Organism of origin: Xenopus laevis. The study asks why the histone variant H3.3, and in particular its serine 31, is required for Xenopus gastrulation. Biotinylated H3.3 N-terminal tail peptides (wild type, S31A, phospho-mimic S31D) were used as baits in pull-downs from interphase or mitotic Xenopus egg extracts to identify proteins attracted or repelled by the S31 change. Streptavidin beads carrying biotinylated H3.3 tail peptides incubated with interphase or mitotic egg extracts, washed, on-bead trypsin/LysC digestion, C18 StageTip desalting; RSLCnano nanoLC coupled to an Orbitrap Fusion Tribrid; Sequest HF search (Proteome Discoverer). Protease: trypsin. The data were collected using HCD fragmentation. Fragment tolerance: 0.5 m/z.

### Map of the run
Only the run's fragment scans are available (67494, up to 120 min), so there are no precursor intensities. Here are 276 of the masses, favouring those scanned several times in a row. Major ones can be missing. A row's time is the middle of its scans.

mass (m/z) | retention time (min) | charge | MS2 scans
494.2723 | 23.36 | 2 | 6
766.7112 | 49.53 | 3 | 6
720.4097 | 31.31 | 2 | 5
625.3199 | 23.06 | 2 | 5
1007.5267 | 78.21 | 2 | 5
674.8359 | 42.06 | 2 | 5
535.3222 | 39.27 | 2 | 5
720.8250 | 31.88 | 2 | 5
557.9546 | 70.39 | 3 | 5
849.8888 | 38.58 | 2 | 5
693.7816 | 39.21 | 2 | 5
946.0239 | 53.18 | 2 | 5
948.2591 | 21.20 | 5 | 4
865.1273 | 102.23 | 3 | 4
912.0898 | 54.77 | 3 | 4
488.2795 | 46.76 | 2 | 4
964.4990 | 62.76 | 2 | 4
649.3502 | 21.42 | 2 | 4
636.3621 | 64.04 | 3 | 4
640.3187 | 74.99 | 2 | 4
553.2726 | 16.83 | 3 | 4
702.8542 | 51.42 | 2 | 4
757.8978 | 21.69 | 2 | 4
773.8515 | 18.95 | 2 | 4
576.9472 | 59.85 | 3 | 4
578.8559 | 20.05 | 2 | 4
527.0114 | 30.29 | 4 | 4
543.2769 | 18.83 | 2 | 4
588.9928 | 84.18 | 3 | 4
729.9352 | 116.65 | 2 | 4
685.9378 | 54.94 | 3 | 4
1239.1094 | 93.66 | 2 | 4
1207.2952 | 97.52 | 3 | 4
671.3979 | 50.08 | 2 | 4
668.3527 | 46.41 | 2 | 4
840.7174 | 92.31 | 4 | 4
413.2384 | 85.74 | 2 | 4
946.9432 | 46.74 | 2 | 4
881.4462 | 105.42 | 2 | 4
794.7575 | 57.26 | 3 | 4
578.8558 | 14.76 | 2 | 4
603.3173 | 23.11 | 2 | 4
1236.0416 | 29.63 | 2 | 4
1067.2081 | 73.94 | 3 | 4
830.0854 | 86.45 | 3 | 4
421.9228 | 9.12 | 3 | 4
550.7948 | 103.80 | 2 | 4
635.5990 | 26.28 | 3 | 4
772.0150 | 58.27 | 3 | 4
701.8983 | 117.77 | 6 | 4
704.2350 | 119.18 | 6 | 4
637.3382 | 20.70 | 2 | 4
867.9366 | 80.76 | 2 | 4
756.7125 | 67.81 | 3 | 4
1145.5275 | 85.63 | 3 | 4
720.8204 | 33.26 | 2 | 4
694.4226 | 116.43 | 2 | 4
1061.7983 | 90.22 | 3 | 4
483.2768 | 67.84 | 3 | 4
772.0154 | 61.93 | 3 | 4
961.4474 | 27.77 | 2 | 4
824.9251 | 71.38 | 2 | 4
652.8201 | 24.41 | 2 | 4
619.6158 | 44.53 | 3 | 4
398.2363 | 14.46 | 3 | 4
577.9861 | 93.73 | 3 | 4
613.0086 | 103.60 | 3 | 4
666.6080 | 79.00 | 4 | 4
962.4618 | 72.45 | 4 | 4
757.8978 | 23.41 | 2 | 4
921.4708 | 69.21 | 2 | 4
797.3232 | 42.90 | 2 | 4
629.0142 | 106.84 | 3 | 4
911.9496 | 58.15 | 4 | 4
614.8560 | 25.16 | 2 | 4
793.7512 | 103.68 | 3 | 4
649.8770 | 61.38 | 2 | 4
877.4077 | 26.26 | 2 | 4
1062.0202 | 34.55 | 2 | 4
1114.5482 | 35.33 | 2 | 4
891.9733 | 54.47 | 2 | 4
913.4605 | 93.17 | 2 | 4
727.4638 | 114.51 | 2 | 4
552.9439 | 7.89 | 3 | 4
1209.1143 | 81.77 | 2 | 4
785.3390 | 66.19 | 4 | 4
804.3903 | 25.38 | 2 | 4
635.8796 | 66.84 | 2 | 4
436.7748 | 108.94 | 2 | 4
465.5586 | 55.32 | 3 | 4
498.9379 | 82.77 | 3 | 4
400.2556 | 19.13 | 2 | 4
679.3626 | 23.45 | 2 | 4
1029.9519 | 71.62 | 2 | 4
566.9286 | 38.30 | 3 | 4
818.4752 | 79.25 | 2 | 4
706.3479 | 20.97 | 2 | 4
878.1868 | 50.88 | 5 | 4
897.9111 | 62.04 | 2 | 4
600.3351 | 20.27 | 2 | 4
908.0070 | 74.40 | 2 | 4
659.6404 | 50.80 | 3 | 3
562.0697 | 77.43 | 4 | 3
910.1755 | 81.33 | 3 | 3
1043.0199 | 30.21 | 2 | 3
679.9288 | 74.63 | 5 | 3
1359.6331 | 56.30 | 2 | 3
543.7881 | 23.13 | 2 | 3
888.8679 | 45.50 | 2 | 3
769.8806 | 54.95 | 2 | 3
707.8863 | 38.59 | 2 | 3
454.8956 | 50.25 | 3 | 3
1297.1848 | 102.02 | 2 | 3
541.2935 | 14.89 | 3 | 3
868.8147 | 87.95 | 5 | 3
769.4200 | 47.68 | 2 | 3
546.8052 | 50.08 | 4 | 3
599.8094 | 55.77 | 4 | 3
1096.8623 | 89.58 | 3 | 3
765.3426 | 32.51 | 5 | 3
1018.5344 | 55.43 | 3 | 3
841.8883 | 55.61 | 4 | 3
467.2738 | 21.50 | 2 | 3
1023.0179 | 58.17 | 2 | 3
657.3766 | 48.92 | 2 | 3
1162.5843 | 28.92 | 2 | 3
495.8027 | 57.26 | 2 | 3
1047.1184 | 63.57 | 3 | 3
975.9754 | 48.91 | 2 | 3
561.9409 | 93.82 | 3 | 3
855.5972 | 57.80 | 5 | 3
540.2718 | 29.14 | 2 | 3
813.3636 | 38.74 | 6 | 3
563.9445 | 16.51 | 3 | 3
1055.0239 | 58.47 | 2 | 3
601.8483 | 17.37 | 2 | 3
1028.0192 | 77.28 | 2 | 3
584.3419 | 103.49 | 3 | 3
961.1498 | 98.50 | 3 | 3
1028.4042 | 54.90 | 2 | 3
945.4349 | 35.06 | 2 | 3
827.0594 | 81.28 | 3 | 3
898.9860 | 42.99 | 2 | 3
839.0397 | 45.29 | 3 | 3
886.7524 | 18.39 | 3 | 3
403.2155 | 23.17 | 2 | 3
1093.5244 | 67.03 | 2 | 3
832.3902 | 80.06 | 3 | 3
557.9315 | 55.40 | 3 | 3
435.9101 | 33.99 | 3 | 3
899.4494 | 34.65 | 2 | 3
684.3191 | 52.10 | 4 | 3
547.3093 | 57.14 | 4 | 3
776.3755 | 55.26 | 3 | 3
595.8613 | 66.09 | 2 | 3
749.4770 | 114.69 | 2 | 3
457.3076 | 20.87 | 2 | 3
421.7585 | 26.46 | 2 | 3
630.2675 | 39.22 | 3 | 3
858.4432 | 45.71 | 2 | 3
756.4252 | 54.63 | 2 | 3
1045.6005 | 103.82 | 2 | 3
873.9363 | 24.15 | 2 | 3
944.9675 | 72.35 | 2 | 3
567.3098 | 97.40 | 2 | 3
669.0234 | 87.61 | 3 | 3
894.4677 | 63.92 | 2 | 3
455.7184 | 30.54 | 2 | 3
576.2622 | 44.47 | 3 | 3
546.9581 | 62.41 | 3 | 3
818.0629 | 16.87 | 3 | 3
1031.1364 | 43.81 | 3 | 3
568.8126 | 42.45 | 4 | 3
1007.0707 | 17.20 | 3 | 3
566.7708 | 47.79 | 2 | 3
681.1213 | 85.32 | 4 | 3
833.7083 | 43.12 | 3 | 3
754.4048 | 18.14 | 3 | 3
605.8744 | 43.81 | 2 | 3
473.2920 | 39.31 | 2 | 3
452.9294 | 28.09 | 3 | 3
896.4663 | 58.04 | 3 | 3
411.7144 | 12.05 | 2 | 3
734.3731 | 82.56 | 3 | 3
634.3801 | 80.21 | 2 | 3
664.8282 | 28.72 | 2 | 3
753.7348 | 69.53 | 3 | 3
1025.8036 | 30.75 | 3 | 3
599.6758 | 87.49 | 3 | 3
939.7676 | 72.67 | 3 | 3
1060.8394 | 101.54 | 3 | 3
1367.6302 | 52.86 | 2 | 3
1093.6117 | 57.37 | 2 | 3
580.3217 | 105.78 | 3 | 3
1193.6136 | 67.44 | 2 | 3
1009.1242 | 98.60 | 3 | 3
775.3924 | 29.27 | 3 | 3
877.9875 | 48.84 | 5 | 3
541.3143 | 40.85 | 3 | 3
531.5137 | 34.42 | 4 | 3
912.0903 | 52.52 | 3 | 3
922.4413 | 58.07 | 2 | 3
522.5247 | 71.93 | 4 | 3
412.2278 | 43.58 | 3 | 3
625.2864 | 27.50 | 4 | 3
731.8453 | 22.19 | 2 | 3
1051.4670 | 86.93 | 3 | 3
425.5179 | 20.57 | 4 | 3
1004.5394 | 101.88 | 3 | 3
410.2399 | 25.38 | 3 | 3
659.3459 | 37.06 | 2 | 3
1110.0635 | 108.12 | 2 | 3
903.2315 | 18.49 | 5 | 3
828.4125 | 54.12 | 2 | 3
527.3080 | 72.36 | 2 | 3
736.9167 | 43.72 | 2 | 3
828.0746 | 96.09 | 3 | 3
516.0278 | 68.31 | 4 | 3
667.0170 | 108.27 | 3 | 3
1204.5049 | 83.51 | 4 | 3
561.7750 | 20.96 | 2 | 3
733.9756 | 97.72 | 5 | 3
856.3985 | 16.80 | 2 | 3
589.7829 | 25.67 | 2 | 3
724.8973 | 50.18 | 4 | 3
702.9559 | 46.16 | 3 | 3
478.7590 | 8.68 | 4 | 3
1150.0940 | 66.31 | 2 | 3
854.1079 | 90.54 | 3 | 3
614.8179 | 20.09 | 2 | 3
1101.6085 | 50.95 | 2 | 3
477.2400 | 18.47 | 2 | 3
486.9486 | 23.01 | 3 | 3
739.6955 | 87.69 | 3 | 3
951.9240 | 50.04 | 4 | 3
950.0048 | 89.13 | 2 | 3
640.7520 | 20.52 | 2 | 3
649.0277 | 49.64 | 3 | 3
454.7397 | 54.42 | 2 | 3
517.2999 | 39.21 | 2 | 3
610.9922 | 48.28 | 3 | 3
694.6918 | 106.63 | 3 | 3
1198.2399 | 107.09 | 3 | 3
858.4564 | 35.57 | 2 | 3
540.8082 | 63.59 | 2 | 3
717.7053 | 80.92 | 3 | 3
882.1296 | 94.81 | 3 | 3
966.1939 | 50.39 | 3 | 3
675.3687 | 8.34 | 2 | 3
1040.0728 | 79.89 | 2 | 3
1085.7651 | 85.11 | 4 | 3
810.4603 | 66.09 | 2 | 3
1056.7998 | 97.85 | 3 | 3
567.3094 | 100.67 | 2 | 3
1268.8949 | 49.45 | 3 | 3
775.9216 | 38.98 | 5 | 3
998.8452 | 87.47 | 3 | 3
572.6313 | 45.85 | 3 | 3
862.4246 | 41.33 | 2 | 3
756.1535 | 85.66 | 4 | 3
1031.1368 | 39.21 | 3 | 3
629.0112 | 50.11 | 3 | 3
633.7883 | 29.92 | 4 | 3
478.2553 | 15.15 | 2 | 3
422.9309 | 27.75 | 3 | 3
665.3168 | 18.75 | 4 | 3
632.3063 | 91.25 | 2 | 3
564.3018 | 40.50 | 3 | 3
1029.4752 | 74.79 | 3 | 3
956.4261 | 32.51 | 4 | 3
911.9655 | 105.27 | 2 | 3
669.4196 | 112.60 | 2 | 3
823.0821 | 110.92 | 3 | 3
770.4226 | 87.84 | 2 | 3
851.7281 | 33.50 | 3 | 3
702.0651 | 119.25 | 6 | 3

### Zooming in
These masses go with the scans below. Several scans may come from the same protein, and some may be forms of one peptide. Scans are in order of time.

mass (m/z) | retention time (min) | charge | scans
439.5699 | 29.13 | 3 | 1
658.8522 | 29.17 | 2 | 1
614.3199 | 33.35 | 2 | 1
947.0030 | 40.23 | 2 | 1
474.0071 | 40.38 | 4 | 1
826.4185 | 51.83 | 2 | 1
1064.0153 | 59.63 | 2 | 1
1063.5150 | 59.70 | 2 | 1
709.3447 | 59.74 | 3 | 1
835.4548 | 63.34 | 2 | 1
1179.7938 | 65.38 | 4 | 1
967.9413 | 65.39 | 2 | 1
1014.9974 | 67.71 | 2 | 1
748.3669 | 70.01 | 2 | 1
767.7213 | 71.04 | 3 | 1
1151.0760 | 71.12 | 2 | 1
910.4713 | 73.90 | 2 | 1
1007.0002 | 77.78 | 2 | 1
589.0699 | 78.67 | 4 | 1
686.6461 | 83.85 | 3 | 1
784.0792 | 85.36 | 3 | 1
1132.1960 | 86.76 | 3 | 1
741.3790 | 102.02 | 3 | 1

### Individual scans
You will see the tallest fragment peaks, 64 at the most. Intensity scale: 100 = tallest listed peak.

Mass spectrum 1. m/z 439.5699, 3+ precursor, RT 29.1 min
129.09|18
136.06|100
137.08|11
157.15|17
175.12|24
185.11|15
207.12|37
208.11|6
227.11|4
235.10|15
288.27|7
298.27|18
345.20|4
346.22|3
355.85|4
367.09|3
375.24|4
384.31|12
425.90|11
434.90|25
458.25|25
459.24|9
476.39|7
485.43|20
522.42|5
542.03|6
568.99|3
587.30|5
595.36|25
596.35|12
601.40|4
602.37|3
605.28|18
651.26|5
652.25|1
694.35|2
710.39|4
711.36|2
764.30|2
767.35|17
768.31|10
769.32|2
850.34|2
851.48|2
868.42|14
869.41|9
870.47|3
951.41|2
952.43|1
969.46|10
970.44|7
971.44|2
Peak labels:
  136.06 imm Y
  157.15 y1-H2O
  175.12 y1
  207.12 a2
  235.10 b2
  288.27 y2
  298.27 y5++
  375.24 y7-H2O++
  384.31 y7++
  425.90 y8-H2O++
  434.90 y8++
  458.25 y4
  459.24 y4 iso1
  476.39 y9-H2O++
  485.43 y9++
  542.03 y10++
  595.36 y5
  596.35 y5 iso1
  710.39 y6
  767.35 y7
  768.31 y7 iso1
  851.48 y8-NH3
  868.42 y8
  869.41 y8 iso1
  969.46 y9
  970.44 y9 iso1
Assignment: YALTTGDHGIIR, probability 99%

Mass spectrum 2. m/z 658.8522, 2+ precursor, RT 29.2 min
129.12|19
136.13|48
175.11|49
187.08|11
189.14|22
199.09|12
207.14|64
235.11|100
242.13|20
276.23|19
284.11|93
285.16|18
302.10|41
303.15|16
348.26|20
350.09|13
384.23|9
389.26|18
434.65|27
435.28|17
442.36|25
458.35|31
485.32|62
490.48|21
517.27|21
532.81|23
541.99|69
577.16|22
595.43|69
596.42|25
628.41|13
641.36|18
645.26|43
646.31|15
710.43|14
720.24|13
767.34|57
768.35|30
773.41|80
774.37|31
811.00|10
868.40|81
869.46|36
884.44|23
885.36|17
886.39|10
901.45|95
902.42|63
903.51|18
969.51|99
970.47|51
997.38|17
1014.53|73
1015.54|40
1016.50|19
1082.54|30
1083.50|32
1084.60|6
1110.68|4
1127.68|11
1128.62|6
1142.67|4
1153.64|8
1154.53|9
The same neutral mass as scan 1, at another charge and at about the same time. Recurring here: that scan's y5, y6, y7, y8, y8++, y9, y9++ and y10++.
Peak labels:
  175.11 y1
  207.14 a2
  235.11 b2
  348.26 b3
  384.23 y3-NH3 or y7++
  434.65 y8++
  458.35 y4
  485.32 y9++
  532.81 y10-H2O++
  541.99 y10++
  595.43 y5
  596.42 y5 iso1
  710.43 y6
  767.34 y7
  768.35 y7 iso1
  868.40 y8
  869.46 y8 iso1
  969.51 y9
  970.47 y9 iso1
  1082.54 y10
  1142.67 b11
  1153.64 y11
Assignment: YALTTGDHGIIR, probability 99%

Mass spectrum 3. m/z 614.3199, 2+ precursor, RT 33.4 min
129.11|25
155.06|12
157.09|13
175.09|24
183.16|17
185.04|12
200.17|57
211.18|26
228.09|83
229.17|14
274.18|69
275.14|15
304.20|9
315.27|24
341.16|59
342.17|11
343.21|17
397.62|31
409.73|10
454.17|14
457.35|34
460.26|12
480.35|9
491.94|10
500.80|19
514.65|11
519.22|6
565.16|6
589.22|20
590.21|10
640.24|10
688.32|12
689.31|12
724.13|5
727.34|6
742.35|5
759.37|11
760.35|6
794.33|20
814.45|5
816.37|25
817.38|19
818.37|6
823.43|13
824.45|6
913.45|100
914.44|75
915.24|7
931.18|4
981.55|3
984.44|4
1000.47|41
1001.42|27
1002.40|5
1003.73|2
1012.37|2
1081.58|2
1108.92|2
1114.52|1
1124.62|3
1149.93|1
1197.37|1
Peak labels:
  157.09 y1-H2O
  175.09 y1
  200.17 a2
  211.18 b2-NH3
  228.09 b2
  274.18 y2
  315.27 b3
  457.35 y9++
  460.26 y4
  491.94 y10-H2O++
  500.80 y10++
  589.22 y5
  590.21 y5 iso1
  688.32 y6
  742.35 y7-NH3
  759.37 y7
  760.35 y7 iso1
  816.37 y8
  913.45 y9
  914.44 y9 iso1
  1000.47 y10
  1001.42 y10 iso1
Assignment: NLSPGAVEADVR, probability 99%

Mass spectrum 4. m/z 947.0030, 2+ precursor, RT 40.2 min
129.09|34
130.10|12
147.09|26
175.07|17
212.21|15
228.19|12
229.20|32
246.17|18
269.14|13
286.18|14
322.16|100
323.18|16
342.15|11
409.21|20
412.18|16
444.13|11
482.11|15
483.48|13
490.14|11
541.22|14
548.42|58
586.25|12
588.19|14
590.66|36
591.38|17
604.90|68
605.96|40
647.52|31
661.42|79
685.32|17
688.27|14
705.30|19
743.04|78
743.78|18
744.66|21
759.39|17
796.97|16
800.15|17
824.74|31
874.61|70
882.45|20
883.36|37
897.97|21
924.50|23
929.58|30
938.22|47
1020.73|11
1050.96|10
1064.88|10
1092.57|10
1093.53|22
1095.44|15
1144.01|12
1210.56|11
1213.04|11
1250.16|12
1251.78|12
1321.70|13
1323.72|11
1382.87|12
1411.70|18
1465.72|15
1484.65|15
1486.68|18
Peak labels:
  129.09 y1-H2O
  147.09 y1
  228.19 y2-H2O
  246.17 y2
  269.14 b2-NH3
  286.18 b2
  409.21 y3
  548.42 b10++
  604.90 b11++
  661.42 b12++
  685.32 y5
  688.27 b6
  743.04 b13++
  759.39 a7
  824.74 b14++
  882.45 y15++
  924.50 b8
  938.22 p-H2O++
  1095.44 b10
  1321.70 b12
  1484.65 b13
Assignment: ERPAYAVHGNILYYVK, probability 99%

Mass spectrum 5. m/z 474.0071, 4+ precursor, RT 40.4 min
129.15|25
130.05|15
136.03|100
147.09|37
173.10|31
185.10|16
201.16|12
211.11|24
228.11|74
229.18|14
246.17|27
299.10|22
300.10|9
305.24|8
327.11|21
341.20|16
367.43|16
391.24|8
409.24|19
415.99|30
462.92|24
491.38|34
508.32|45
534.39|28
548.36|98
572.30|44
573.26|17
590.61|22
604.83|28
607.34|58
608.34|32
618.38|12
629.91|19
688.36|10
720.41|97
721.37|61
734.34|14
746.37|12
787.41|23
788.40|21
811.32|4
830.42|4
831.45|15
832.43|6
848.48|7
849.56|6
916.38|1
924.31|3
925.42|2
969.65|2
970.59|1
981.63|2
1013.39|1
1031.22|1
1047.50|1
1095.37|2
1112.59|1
The same neutral mass as scan 4, at another charge and at about the same time. Recurring here: scan 4's b6, b8, b10++, b11++, y1, y2 and y3.
Peak labels:
  129.15 y1-H2O
  136.03 imm Y
  147.09 y1
  228.11 b4++ or y2-H2O
  246.17 y2
  391.24 y3-H2O
  409.24 y3
  462.92 b8++
  491.38 b9++
  548.36 b10++
  572.30 y4
  573.26 y4 iso1
  604.83 b11++
  688.36 b6
  720.41 y12++
  734.34 b13-NH3++ or b13-H2O++
  787.41 b7
  924.31 b8
  925.42 b8 iso1
  969.65 y8
  970.59 y8 iso1
Assignment: ERPAYAVHGNILYYVK, probability 99%

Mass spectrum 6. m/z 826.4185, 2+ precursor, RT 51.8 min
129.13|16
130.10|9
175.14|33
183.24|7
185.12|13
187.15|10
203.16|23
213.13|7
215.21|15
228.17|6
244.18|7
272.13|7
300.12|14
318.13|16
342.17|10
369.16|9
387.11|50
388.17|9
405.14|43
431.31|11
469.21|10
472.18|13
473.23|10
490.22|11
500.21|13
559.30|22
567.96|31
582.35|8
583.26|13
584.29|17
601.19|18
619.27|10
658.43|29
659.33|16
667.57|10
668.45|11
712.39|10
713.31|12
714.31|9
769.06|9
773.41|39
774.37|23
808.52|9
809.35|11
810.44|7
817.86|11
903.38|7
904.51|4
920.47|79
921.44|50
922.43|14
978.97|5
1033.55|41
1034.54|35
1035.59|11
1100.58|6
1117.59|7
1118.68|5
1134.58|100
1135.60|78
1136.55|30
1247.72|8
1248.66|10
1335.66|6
Peak labels:
  175.14 y1
  185.12 b2-H2O
  203.16 b2
  300.12 b3-H2O
  318.13 b3
  387.11 b4-H2O
  388.17 b4-H2O iso1
  405.14 b4
  431.31 y3
  490.22 a5
  500.21 b5-H2O
  559.30 y4
  567.96 y9++
  601.19 b6-H2O
  619.27 b6
  658.43 y5
  659.33 y5 iso1
  769.06 y13++
  773.41 y6
  774.37 y6 iso1
  903.38 y7-NH3
  904.51 y7-NH3 iso1
  920.47 y7
  921.44 y7 iso1
  1033.55 y8
  1117.59 y9-NH3
  1118.68 y9-NH3 iso1
  1134.58 y9
  1135.60 y9 iso1
  1247.72 y10
Assignment: DSDSITLFDVQQKR, probability 99%

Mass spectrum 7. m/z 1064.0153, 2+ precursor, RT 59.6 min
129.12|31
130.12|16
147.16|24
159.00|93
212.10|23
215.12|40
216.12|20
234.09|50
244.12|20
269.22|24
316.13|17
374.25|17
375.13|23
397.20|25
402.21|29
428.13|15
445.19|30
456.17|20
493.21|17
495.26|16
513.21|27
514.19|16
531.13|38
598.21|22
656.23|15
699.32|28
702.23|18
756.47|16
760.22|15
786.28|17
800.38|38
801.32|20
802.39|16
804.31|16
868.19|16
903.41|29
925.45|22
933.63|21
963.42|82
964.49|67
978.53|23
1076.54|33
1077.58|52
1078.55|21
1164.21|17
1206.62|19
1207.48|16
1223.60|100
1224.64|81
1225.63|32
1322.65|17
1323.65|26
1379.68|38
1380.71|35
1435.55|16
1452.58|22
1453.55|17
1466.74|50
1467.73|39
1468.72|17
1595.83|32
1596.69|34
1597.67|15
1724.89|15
Peak labels:
  129.12 y1-H2O
  147.16 y1
  159.00 imm W
  397.20 y3
  402.21 b4
  493.21 y4-H2O
  513.21 b5-H2O
  531.13 b5
  598.21 y5
  699.32 y6
  786.28 b8-H2O
  800.38 y7
  801.32 y7 iso1
  804.31 b8
  903.41 b9
  963.42 y8
  1076.54 y9
  1206.62 y10-NH3
  1207.48 y10-NH3 iso1
  1223.60 y10
  1224.64 y10 iso1
  1322.65 y11
  1379.68 y12
  1380.71 y12 iso1
  1466.74 y13
  1467.73 y13 iso1
  1595.83 y14
  1596.69 y14 iso1
  1724.89 y15
Assignment: SGAWEESGVFIYTTSNHIK as its M+1 isotope, probability 99%

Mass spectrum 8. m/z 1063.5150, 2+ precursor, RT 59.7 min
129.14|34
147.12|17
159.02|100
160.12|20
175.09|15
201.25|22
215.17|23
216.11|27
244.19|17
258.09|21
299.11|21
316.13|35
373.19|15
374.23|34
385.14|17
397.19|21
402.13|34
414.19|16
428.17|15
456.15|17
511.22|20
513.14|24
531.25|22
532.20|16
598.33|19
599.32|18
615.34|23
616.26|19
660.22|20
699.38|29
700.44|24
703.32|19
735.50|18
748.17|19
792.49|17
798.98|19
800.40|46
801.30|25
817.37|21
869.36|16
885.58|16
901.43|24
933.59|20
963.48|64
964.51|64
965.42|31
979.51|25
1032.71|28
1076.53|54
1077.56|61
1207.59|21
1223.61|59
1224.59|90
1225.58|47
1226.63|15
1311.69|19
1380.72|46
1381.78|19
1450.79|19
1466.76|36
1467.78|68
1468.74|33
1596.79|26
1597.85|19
Peak labels:
  129.14 y1-H2O
  147.12 y1
  159.02 imm W
  216.11 b3
  385.14 b4-NH3
  397.19 y3
  402.13 b4
  511.22 y4
  513.14 b5-H2O
  531.25 b5
  598.33 y5
  660.22 b6
  699.38 y6
  800.40 y7
  801.30 y7 iso1
  963.48 y8
  1076.53 y9
  1223.61 y10
  1466.76 y13
Assignment: SGAWEESGVFIYTTSNHIK, probability 99%

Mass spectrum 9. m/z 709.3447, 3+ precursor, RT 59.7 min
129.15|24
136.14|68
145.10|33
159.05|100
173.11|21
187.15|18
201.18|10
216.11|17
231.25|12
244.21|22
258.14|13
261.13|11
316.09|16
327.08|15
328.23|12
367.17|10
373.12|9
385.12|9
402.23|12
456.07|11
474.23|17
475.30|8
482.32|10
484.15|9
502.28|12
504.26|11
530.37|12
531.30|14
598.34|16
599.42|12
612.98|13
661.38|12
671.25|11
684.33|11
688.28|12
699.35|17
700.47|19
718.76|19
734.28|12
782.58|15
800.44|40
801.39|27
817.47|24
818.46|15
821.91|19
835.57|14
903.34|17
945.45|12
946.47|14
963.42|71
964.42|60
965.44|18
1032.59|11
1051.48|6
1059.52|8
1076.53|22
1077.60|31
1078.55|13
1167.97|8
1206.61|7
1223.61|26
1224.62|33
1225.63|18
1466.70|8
The same neutral mass as scan 8, in a different charge state and at about the same time. The peaks in common include scan 8's b5, y5, y6, y7, y8, y9, y10 and y13.
Peak labels:
  129.15 y1-H2O
  136.14 imm Y
  145.10 b2
  159.05 imm W
  216.11 b3
  402.23 b4
  482.32 y8++
  531.30 b5
  598.34 y5
  699.35 y6
  734.28 y13++
  800.44 y7
  903.34 b9
  945.45 y8-H2O
  946.47 y8-NH3
  963.42 y8
  1059.52 y9-NH3
  1076.53 y9
  1206.61 y10-NH3
  1223.61 y10
  1466.70 y13
Assignment: SGAWEESGVFIYTTSNHIK, probability 99%

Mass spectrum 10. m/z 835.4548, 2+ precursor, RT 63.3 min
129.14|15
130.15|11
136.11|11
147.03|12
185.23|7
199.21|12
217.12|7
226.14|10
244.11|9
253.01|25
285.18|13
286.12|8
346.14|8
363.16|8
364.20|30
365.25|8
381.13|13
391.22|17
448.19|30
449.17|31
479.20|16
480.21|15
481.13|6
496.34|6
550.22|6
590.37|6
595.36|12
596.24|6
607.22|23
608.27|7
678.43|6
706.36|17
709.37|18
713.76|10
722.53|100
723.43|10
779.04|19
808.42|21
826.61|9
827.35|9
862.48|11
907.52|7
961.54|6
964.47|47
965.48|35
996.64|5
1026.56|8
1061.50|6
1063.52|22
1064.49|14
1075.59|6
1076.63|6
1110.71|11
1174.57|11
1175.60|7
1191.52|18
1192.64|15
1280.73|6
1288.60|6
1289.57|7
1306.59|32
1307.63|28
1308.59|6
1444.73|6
Peak labels:
  129.14 y1-H2O
  147.03 y1
  199.21 a2
  346.14 b3-H2O
  364.20 b3
  365.25 b3 iso1
  391.22 y3
  448.19 y4
  479.20 b4
  590.37 b5-NH3
  595.36 y5
  607.22 b5
  608.27 b5 iso1
  678.43 a6
  706.36 b6
  709.37 y6
  722.53 y13++
  779.04 y14++
  808.42 y7
  826.61 p-H2O++
  827.35 p-NH3++
  862.48 b8
  907.52 y8
  961.54 b9
  964.47 y9
  965.48 y9 iso1
  1063.52 y10
  1064.49 y10 iso1
  1075.59 b10
  1174.57 y11-NH3
  1175.60 y11-NH3 iso1
  1191.52 y11
  1192.64 y11 iso1
  1288.60 y12-H2O
  1289.57 y12-NH3
  1306.59 y12
  1307.63 y12 iso1
Assignment: LLHDQVGVVNFGPFK, probability 98%

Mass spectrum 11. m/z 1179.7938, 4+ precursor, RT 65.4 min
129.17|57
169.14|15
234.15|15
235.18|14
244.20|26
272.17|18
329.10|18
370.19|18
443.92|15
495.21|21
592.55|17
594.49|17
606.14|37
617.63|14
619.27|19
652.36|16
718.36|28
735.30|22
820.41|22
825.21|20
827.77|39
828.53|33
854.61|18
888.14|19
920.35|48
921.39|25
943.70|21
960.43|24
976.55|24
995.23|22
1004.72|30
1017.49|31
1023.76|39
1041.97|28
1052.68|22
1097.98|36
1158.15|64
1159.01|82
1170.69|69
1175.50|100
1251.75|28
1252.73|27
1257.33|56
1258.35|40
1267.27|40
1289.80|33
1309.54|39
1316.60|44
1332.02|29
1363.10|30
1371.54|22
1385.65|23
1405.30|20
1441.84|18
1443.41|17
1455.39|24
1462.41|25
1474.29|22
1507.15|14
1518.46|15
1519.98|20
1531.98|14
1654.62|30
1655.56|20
Peak labels: none made
Assignment: not identified

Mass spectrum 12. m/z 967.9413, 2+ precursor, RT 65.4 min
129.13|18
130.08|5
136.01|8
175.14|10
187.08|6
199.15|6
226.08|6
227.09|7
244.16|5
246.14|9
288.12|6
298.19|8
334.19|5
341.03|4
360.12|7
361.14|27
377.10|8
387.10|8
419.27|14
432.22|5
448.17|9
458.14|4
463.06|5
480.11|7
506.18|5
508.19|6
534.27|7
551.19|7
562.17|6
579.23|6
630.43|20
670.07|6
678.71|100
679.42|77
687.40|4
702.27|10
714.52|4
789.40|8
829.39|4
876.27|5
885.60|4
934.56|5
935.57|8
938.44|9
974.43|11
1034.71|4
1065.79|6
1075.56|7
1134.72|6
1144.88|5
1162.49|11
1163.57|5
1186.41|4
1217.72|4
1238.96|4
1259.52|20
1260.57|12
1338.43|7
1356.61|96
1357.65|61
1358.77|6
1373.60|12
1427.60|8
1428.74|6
Peak labels:
  175.14 y1
  246.14 b2
  288.12 y2
  361.14 b3
  419.27 y3
  480.11 a4
  508.19 b4
  534.27 y4
  551.19 a5
  562.17 b5-NH3
  579.23 b5
  630.43 y12++
  678.71 y13++
  702.27 y6
  714.52 y14++
  789.40 y7
  974.43 y9
  1075.56 y10
  1162.49 y11
  1163.57 y11 iso1
  1259.52 y12
  1260.57 y12 iso1
  1356.61 y13
  1357.65 y13 iso1
  1373.60 a14
  1427.60 y14
  1428.74 y14 iso1
Assignment: MNDFAPPSTGQSPADMLR, probability 99%

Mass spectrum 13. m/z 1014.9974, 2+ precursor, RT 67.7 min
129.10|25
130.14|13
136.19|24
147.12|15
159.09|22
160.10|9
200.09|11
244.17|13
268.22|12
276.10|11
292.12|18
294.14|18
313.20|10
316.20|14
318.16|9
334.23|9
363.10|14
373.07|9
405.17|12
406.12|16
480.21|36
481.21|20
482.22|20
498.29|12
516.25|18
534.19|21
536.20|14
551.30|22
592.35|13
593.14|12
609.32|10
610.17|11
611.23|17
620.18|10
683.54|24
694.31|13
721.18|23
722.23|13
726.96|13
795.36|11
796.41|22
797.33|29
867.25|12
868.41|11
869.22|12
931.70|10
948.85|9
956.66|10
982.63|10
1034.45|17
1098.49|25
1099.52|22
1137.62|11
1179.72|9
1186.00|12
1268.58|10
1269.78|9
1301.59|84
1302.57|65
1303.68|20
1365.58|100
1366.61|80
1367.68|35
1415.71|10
Peak labels:
  136.19 imm Y
  480.21 b4
  534.19 b5-NH3
  551.30 b5
  620.18 y5
  683.54 y12++
  1098.49 y9
  1268.58 y11
  1269.78 y11 iso1
  1365.58 y12
  1366.61 y12 iso1
Assignment: STYQALPGLPAM[Oxidation]YGYPQR, probability 90%

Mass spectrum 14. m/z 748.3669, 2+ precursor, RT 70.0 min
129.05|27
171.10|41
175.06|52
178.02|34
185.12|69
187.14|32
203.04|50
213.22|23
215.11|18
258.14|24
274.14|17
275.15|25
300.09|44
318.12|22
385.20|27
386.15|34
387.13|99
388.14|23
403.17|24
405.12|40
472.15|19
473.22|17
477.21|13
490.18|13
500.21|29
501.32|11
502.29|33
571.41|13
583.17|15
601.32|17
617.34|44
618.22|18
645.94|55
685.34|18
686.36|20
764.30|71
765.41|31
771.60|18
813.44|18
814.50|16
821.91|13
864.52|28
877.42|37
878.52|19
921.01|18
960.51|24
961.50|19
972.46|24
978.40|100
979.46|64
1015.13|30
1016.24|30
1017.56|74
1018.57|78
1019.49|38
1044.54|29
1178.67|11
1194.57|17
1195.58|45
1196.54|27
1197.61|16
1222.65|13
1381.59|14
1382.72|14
Relative to scan 6, the neutral mass is about 156.10 Da lighter. Shared peaks include scan 6's b2, b3 and b4. Moved by the same mass: that scan's y3 to 275.15 (y2 here), y4 to 403.17 (y3 here), y5 to 502.29 (y4 here), y6 to 617.34 (y5 here), y7 to 764.30 (y6 here).
Peak labels:
  129.05 y1-H2O
  175.06 a2
  185.12 b2-H2O
  203.04 b2
  258.14 y2-NH3
  275.15 y2
  300.09 b3-H2O
  318.12 b3
  385.20 y3-H2O
  386.15 y3-NH3
  387.13 b4-H2O
  388.14 b4-H2O iso1
  403.17 y3
  405.12 b4
  490.18 a5
  500.21 b5-H2O
  501.32 b5-H2O iso1
  502.29 y4
  601.32 b6-H2O
  617.34 y5
  618.22 y5 iso1
  764.30 y6
  765.41 y6 iso1
  877.42 y7
  878.52 y7 iso1
  960.51 y8-H2O
  978.40 y8
  979.46 y8 iso1
  1178.67 y10
Assignment: DSDSITLFDVQQK, probability 99%

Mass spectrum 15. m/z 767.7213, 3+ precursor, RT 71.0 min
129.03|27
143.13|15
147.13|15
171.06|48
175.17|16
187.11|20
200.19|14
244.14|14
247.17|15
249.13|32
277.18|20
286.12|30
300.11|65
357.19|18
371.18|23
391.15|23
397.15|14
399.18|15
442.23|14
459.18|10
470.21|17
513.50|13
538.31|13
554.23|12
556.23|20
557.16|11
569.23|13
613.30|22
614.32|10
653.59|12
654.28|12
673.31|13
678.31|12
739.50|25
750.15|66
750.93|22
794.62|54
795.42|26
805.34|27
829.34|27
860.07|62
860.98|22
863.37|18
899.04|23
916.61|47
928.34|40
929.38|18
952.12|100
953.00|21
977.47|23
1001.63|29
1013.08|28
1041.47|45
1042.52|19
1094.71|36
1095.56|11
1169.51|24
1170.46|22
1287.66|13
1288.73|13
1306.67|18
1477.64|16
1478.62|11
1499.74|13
Peak labels:
  143.13 a2
  171.06 b2
  175.17 y1
  200.19 b4++
  286.12 y2-NH3
  300.11 b3
  371.18 a4
  399.18 b4
  442.23 a5
  470.21 b5
  569.23 y4
  654.28 y10++
  678.31 b13-H2O++ or b7-H2O
  739.50 y12++
  829.34 y6
  860.07 y14++
  863.37 b9-H2O
  916.61 y15++
  928.34 y7
  929.38 y7 iso1
  952.12 y16++
  977.47 b10-H2O
  1001.63 y17++
  1041.47 y8
  1042.52 y8 iso1
  1094.71 y19++
  1169.51 y9
  1170.46 y9 iso1
  1306.67 y10
  1477.64 y12
  1478.62 y12 iso1
Assignment: LGEVALLQGNHQIVEMCYQR, probability 99%

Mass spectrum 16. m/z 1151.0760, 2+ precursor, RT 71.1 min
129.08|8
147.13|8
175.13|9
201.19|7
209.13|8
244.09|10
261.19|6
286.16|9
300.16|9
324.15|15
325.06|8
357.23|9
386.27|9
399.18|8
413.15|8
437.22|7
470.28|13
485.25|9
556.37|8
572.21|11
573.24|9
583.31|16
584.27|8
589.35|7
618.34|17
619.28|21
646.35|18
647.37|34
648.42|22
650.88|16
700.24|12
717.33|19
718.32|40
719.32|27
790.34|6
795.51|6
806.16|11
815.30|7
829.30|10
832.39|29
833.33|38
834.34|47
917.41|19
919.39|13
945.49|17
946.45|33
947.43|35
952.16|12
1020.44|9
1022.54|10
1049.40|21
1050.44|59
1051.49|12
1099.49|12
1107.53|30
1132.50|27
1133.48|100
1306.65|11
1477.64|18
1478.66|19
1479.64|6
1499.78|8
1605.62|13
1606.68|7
The same neutral mass as scan 15, at another charge and at about the same time. Shared peaks include scan 15's b3, b4, b5, y1, y6, y10, y12 and y16++.
Peak labels:
  175.13 y1
  286.16 y2-NH3
  300.16 b3
  399.18 b4
  470.28 b5
  583.31 b6
  584.27 b6 iso1
  700.24 y5
  829.30 y6
  952.16 y16++
  1132.50 b11
  1306.65 y10
  1477.64 y12
  1478.66 y12 iso1
  1605.62 y13
  1606.68 y13 iso1
Assignment: LGEVALLQGNHQIVEMCYQR, probability 90%

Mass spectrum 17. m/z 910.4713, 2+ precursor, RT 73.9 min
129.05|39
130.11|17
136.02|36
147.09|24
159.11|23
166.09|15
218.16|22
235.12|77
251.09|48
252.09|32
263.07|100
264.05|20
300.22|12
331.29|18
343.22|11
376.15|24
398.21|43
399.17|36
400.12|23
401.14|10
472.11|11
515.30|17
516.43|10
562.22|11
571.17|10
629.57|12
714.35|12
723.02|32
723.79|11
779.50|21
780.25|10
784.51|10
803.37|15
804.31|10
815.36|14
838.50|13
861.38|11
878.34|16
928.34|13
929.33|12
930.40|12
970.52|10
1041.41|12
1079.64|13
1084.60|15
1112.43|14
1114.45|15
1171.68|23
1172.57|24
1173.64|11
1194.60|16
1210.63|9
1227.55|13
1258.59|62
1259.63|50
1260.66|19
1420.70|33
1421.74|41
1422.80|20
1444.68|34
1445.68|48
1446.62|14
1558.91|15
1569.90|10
Peak labels:
  129.05 y1-H2O
  147.09 y1
  159.11 imm W
  218.16 y2
  235.12 a2
  263.07 b2
  331.29 y3
  376.15 b3
  515.30 y5
  562.22 b4
  723.02 y13++
  779.50 y14++
  838.50 y8
  1041.41 a9
  1084.60 y10
  1171.68 y11
  1258.59 y12
  1259.63 y12 iso1
  1444.68 y13
Assignment: YVIWSSDMSHVALLAK, probability 99%

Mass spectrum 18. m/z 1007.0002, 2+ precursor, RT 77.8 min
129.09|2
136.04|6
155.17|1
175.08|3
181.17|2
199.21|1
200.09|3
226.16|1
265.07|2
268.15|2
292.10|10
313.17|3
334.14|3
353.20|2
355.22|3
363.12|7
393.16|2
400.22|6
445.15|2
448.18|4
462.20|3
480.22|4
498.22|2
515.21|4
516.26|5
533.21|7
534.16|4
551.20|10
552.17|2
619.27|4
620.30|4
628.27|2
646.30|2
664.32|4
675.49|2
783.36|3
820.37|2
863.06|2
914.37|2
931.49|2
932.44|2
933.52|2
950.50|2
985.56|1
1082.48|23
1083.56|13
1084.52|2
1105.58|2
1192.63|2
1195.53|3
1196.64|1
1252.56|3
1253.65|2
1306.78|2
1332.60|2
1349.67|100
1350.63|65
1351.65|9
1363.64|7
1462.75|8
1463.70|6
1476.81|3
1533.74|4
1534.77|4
Relative to scan 13, this peptide measures about 15.99 Da lighter. Recurring here: scan 13's b4, b5 and y5. Moved by the same mass, divided by the ion's charge: scan 13's y9 to 1082.48, y11 to 1252.56, y12 to 1349.67, y12++ to 675.49.
Peak labels:
  136.04 imm Y
  175.08 y1
  334.14 b3-H2O
  400.22 y3
  462.20 b4-H2O
  480.22 b4
  533.21 b5-H2O
  551.20 b5
  552.17 b5 iso1
  620.30 y5
  646.30 b6-H2O
  664.32 b6
  675.49 y12++
  783.36 y6
  931.49 b9
  1082.48 y9
  1083.56 y9 iso1
  1195.53 y10
  1196.64 y10 iso1
  1252.56 y11
  1253.65 y11 iso1
  1332.60 y12-NH3
  1349.67 y12
  1350.63 y12 iso1
  1462.75 y13
  1463.70 y13 iso1
  1533.74 y14
  1534.77 y14 iso1
Assignment: STYQALPGLPAMYGYPQR, probability 99%

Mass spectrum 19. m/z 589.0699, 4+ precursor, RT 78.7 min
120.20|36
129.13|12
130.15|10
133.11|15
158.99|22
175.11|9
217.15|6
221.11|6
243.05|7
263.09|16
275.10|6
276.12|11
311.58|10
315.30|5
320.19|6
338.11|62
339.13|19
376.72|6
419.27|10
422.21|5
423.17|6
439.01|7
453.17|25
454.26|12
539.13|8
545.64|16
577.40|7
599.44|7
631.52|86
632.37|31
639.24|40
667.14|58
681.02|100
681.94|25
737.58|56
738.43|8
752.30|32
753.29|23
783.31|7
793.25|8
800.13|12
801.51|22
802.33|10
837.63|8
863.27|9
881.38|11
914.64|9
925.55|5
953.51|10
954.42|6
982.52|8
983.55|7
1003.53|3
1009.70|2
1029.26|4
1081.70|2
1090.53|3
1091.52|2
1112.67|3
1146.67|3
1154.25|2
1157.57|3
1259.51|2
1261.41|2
Peak labels:
  129.13 a1
  158.99 imm W
  175.11 y1
  338.11 y2
  376.72 y5++
  422.21 b3-H2O
  423.17 b3-NH3
  453.17 y3
  539.13 b4
  545.64 b9++
  631.52 b11++
  639.24 y4
  681.02 b12++
  737.58 b13++
  752.30 y5
  801.51 b14++
  863.27 y6-NH3
  925.55 a8
  953.51 b8
  954.42 b8 iso1
Assignment: RPWVLTSLHNGVIQLWDYR, probability 99%

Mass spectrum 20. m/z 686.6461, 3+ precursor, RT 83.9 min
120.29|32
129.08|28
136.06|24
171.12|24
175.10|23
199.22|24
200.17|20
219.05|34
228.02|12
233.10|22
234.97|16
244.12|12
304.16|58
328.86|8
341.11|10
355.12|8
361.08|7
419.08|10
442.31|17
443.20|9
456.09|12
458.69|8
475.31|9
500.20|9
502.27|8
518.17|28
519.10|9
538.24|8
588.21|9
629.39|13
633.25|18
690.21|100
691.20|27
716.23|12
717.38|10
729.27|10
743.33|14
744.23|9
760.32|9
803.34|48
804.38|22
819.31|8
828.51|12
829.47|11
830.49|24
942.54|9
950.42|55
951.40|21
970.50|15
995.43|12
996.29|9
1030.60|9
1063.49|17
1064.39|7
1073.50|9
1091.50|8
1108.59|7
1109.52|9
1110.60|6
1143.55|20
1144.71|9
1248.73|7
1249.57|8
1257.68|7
Peak labels:
  136.06 imm Y
  175.10 y1
  219.05 a2
  304.16 y2
  419.08 y3
  500.20 y4-H2O
  518.17 y4
  633.25 y5
  690.21 y6
  691.20 y6 iso1
  803.34 y7
  804.38 y7 iso1
  942.54 b17++
  950.42 y8
  951.40 y8 iso1
  995.43 b9
  996.29 b9 iso1
  1063.49 y9
  1064.39 y9 iso1
  1108.59 b10
  1248.73 y11
Assignment: DMSGQYQNALFLGDVDER, probability 99%

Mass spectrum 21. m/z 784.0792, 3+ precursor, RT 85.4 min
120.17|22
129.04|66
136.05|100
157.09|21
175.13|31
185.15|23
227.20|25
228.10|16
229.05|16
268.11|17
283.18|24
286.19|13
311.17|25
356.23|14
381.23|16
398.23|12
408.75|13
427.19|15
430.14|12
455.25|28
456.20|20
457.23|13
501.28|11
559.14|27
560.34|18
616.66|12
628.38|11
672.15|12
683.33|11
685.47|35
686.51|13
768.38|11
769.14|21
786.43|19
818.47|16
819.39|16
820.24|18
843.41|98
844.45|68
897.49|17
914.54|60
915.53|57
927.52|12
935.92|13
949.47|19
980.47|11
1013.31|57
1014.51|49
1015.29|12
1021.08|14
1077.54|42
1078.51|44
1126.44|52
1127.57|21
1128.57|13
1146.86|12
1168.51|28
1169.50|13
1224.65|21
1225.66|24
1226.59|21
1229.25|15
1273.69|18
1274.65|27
Peak labels:
  120.17 imm F
  136.05 imm Y
  157.09 y1-H2O
  175.13 y1
  356.23 b3
  455.25 b4
  628.38 y5
  685.47 y6
  686.51 y6 iso1
  768.38 y7-H2O
  786.43 y7
  843.41 y8
  844.45 y8 iso1
  897.49 y9-NH3
  914.54 y9
  1013.31 b9
  1077.54 y10
  1126.44 b10
  1127.57 b10 iso1
  1224.65 y11
  1273.69 b11
Assignment: KVQVPNCDEIFYAGTGNLLLR, probability 99%

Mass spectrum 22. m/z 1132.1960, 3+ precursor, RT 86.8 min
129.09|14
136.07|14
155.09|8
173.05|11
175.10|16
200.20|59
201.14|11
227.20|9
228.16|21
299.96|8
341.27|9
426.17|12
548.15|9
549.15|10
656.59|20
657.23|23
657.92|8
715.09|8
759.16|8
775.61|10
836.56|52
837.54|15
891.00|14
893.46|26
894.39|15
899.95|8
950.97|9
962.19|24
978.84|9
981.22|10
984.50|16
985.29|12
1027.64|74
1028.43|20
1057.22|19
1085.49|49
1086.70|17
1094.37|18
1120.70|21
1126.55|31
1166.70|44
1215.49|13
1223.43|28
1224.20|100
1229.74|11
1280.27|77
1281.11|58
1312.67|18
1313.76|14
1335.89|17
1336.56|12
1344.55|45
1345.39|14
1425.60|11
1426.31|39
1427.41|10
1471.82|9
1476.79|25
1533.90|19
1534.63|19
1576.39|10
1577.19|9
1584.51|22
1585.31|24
Peak labels:
  136.07 imm Y
  175.10 y1
  200.20 a2
  228.16 b2
  426.17 b4-H2O
  548.15 y4
  836.56 y14++
  893.46 y15++
  950.97 y23+++
  962.19 y16++
  984.50 b16++ or y24+++
  1027.64 y17++
  1085.49 y18++
  1094.37 y27+++
  1126.55 p-H2O+++
  1166.70 y19++
  1223.43 y20++
  1280.27 y21++
  1312.67 y11
  1313.76 y11 iso1
  1344.55 y22++
  1425.60 y23++
  1533.90 y25++
  1584.51 y26++
Assignment: NLTDTYQLNYDMHNPFDICAASYRPIYR, probability 99%

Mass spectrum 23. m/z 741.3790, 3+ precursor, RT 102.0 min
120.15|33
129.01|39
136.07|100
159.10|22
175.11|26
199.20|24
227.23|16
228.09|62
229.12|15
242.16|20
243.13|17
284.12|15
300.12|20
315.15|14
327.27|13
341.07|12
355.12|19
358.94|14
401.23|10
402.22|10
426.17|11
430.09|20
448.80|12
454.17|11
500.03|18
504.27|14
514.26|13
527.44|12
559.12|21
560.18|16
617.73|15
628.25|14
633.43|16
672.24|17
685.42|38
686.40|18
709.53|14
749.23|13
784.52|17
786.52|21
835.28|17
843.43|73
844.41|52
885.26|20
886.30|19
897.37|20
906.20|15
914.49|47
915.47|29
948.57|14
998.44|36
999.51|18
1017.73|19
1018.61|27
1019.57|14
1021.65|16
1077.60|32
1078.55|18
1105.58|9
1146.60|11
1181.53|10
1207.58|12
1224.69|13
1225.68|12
Relative to scan 21, this peptide measures about 128.10 Da lighter. Recurring here: that scan's y1, y6, y7, y8, y9, y10 and y11. Moved by the same mass: that scan's b3 to 228.09 (b2 here), b4 to 327.27 (b3 here), b9 to 885.26 (b8 here), b10 to 998.44 (b9 here).
Peak labels:
  120.15 imm F
  136.07 imm Y
  175.11 y1
  228.09 b2
  327.27 b3
  401.23 y3
  514.26 y4
  685.42 y6
  686.40 y6 iso1
  786.52 y7
  843.43 y8
  885.26 b8
  914.49 y9
  915.47 y9 iso1
  948.57 y17++
  998.44 b9
  999.51 b9 iso1
  1077.60 y10
  1078.55 y10 iso1
  1224.69 y11
  1225.68 y11 iso1
Assignment: VQVPNCDEIFYAGTGNLLLR, probability 99%

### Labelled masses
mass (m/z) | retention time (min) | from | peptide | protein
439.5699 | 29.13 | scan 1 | YALTTGDHGIIR | copa.L
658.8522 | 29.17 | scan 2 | YALTTGDHGIIR | copa.L
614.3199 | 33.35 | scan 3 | NLSPGAVEADVR | copa.L
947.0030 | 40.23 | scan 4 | ERPAYAVHGNILYYVK | copa.L
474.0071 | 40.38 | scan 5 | ERPAYAVHGNILYYVK | copa.L
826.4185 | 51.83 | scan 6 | DSDSITLFDVQQKR | copa.L
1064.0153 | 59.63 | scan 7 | SGAWEESGVFIYTTSNHIK as its M+1 isotope | a variant or close relative of copa.L
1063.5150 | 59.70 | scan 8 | SGAWEESGVFIYTTSNHIK | a variant or close relative of copa.L
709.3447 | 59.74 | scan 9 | SGAWEESGVFIYTTSNHIK | a variant or close relative of copa.L
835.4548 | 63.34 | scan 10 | LLHDQVGVVNFGPFK | copa.L
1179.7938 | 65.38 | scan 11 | not assigned | -
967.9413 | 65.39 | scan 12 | MNDFAPPSTGQSPADMLR | copa.L
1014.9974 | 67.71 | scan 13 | STYQALPGLPAM[Oxidation]YGYPQR | copa.L
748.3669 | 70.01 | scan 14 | DSDSITLFDVQQK | copa.L
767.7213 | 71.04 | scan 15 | LGEVALLQGNHQIVEMCYQR | copa.L
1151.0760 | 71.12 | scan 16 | LGEVALLQGNHQIVEMCYQR | copa.L
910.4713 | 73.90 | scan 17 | YVIWSSDMSHVALLAK | copa.L
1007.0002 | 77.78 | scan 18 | STYQALPGLPAMYGYPQR | copa.L
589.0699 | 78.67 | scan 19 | RPWVLTSLHNGVIQLWDYR | copa.L
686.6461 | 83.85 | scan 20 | DMSGQYQNALFLGDVDER | copa.L
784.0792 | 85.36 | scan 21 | KVQVPNCDEIFYAGTGNLLLR | copa.L
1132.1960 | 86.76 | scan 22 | NLTDTYQLNYDMHNPFDICAASYRPIYR | copa.L
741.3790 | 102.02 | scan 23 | VQVPNCDEIFYAGTGNLLLR | copa.L

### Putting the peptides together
- Scans 1, 2, 3, 4, 5, 6, 7, 8, 9, 10, 12, 13, 14, 15, 16, 17, 18, 19, 20, 21, 22 and 23: 16 peptides of Coatomer subunit alpha (copa.L, A0A8J0TIC5) or of its close relatives.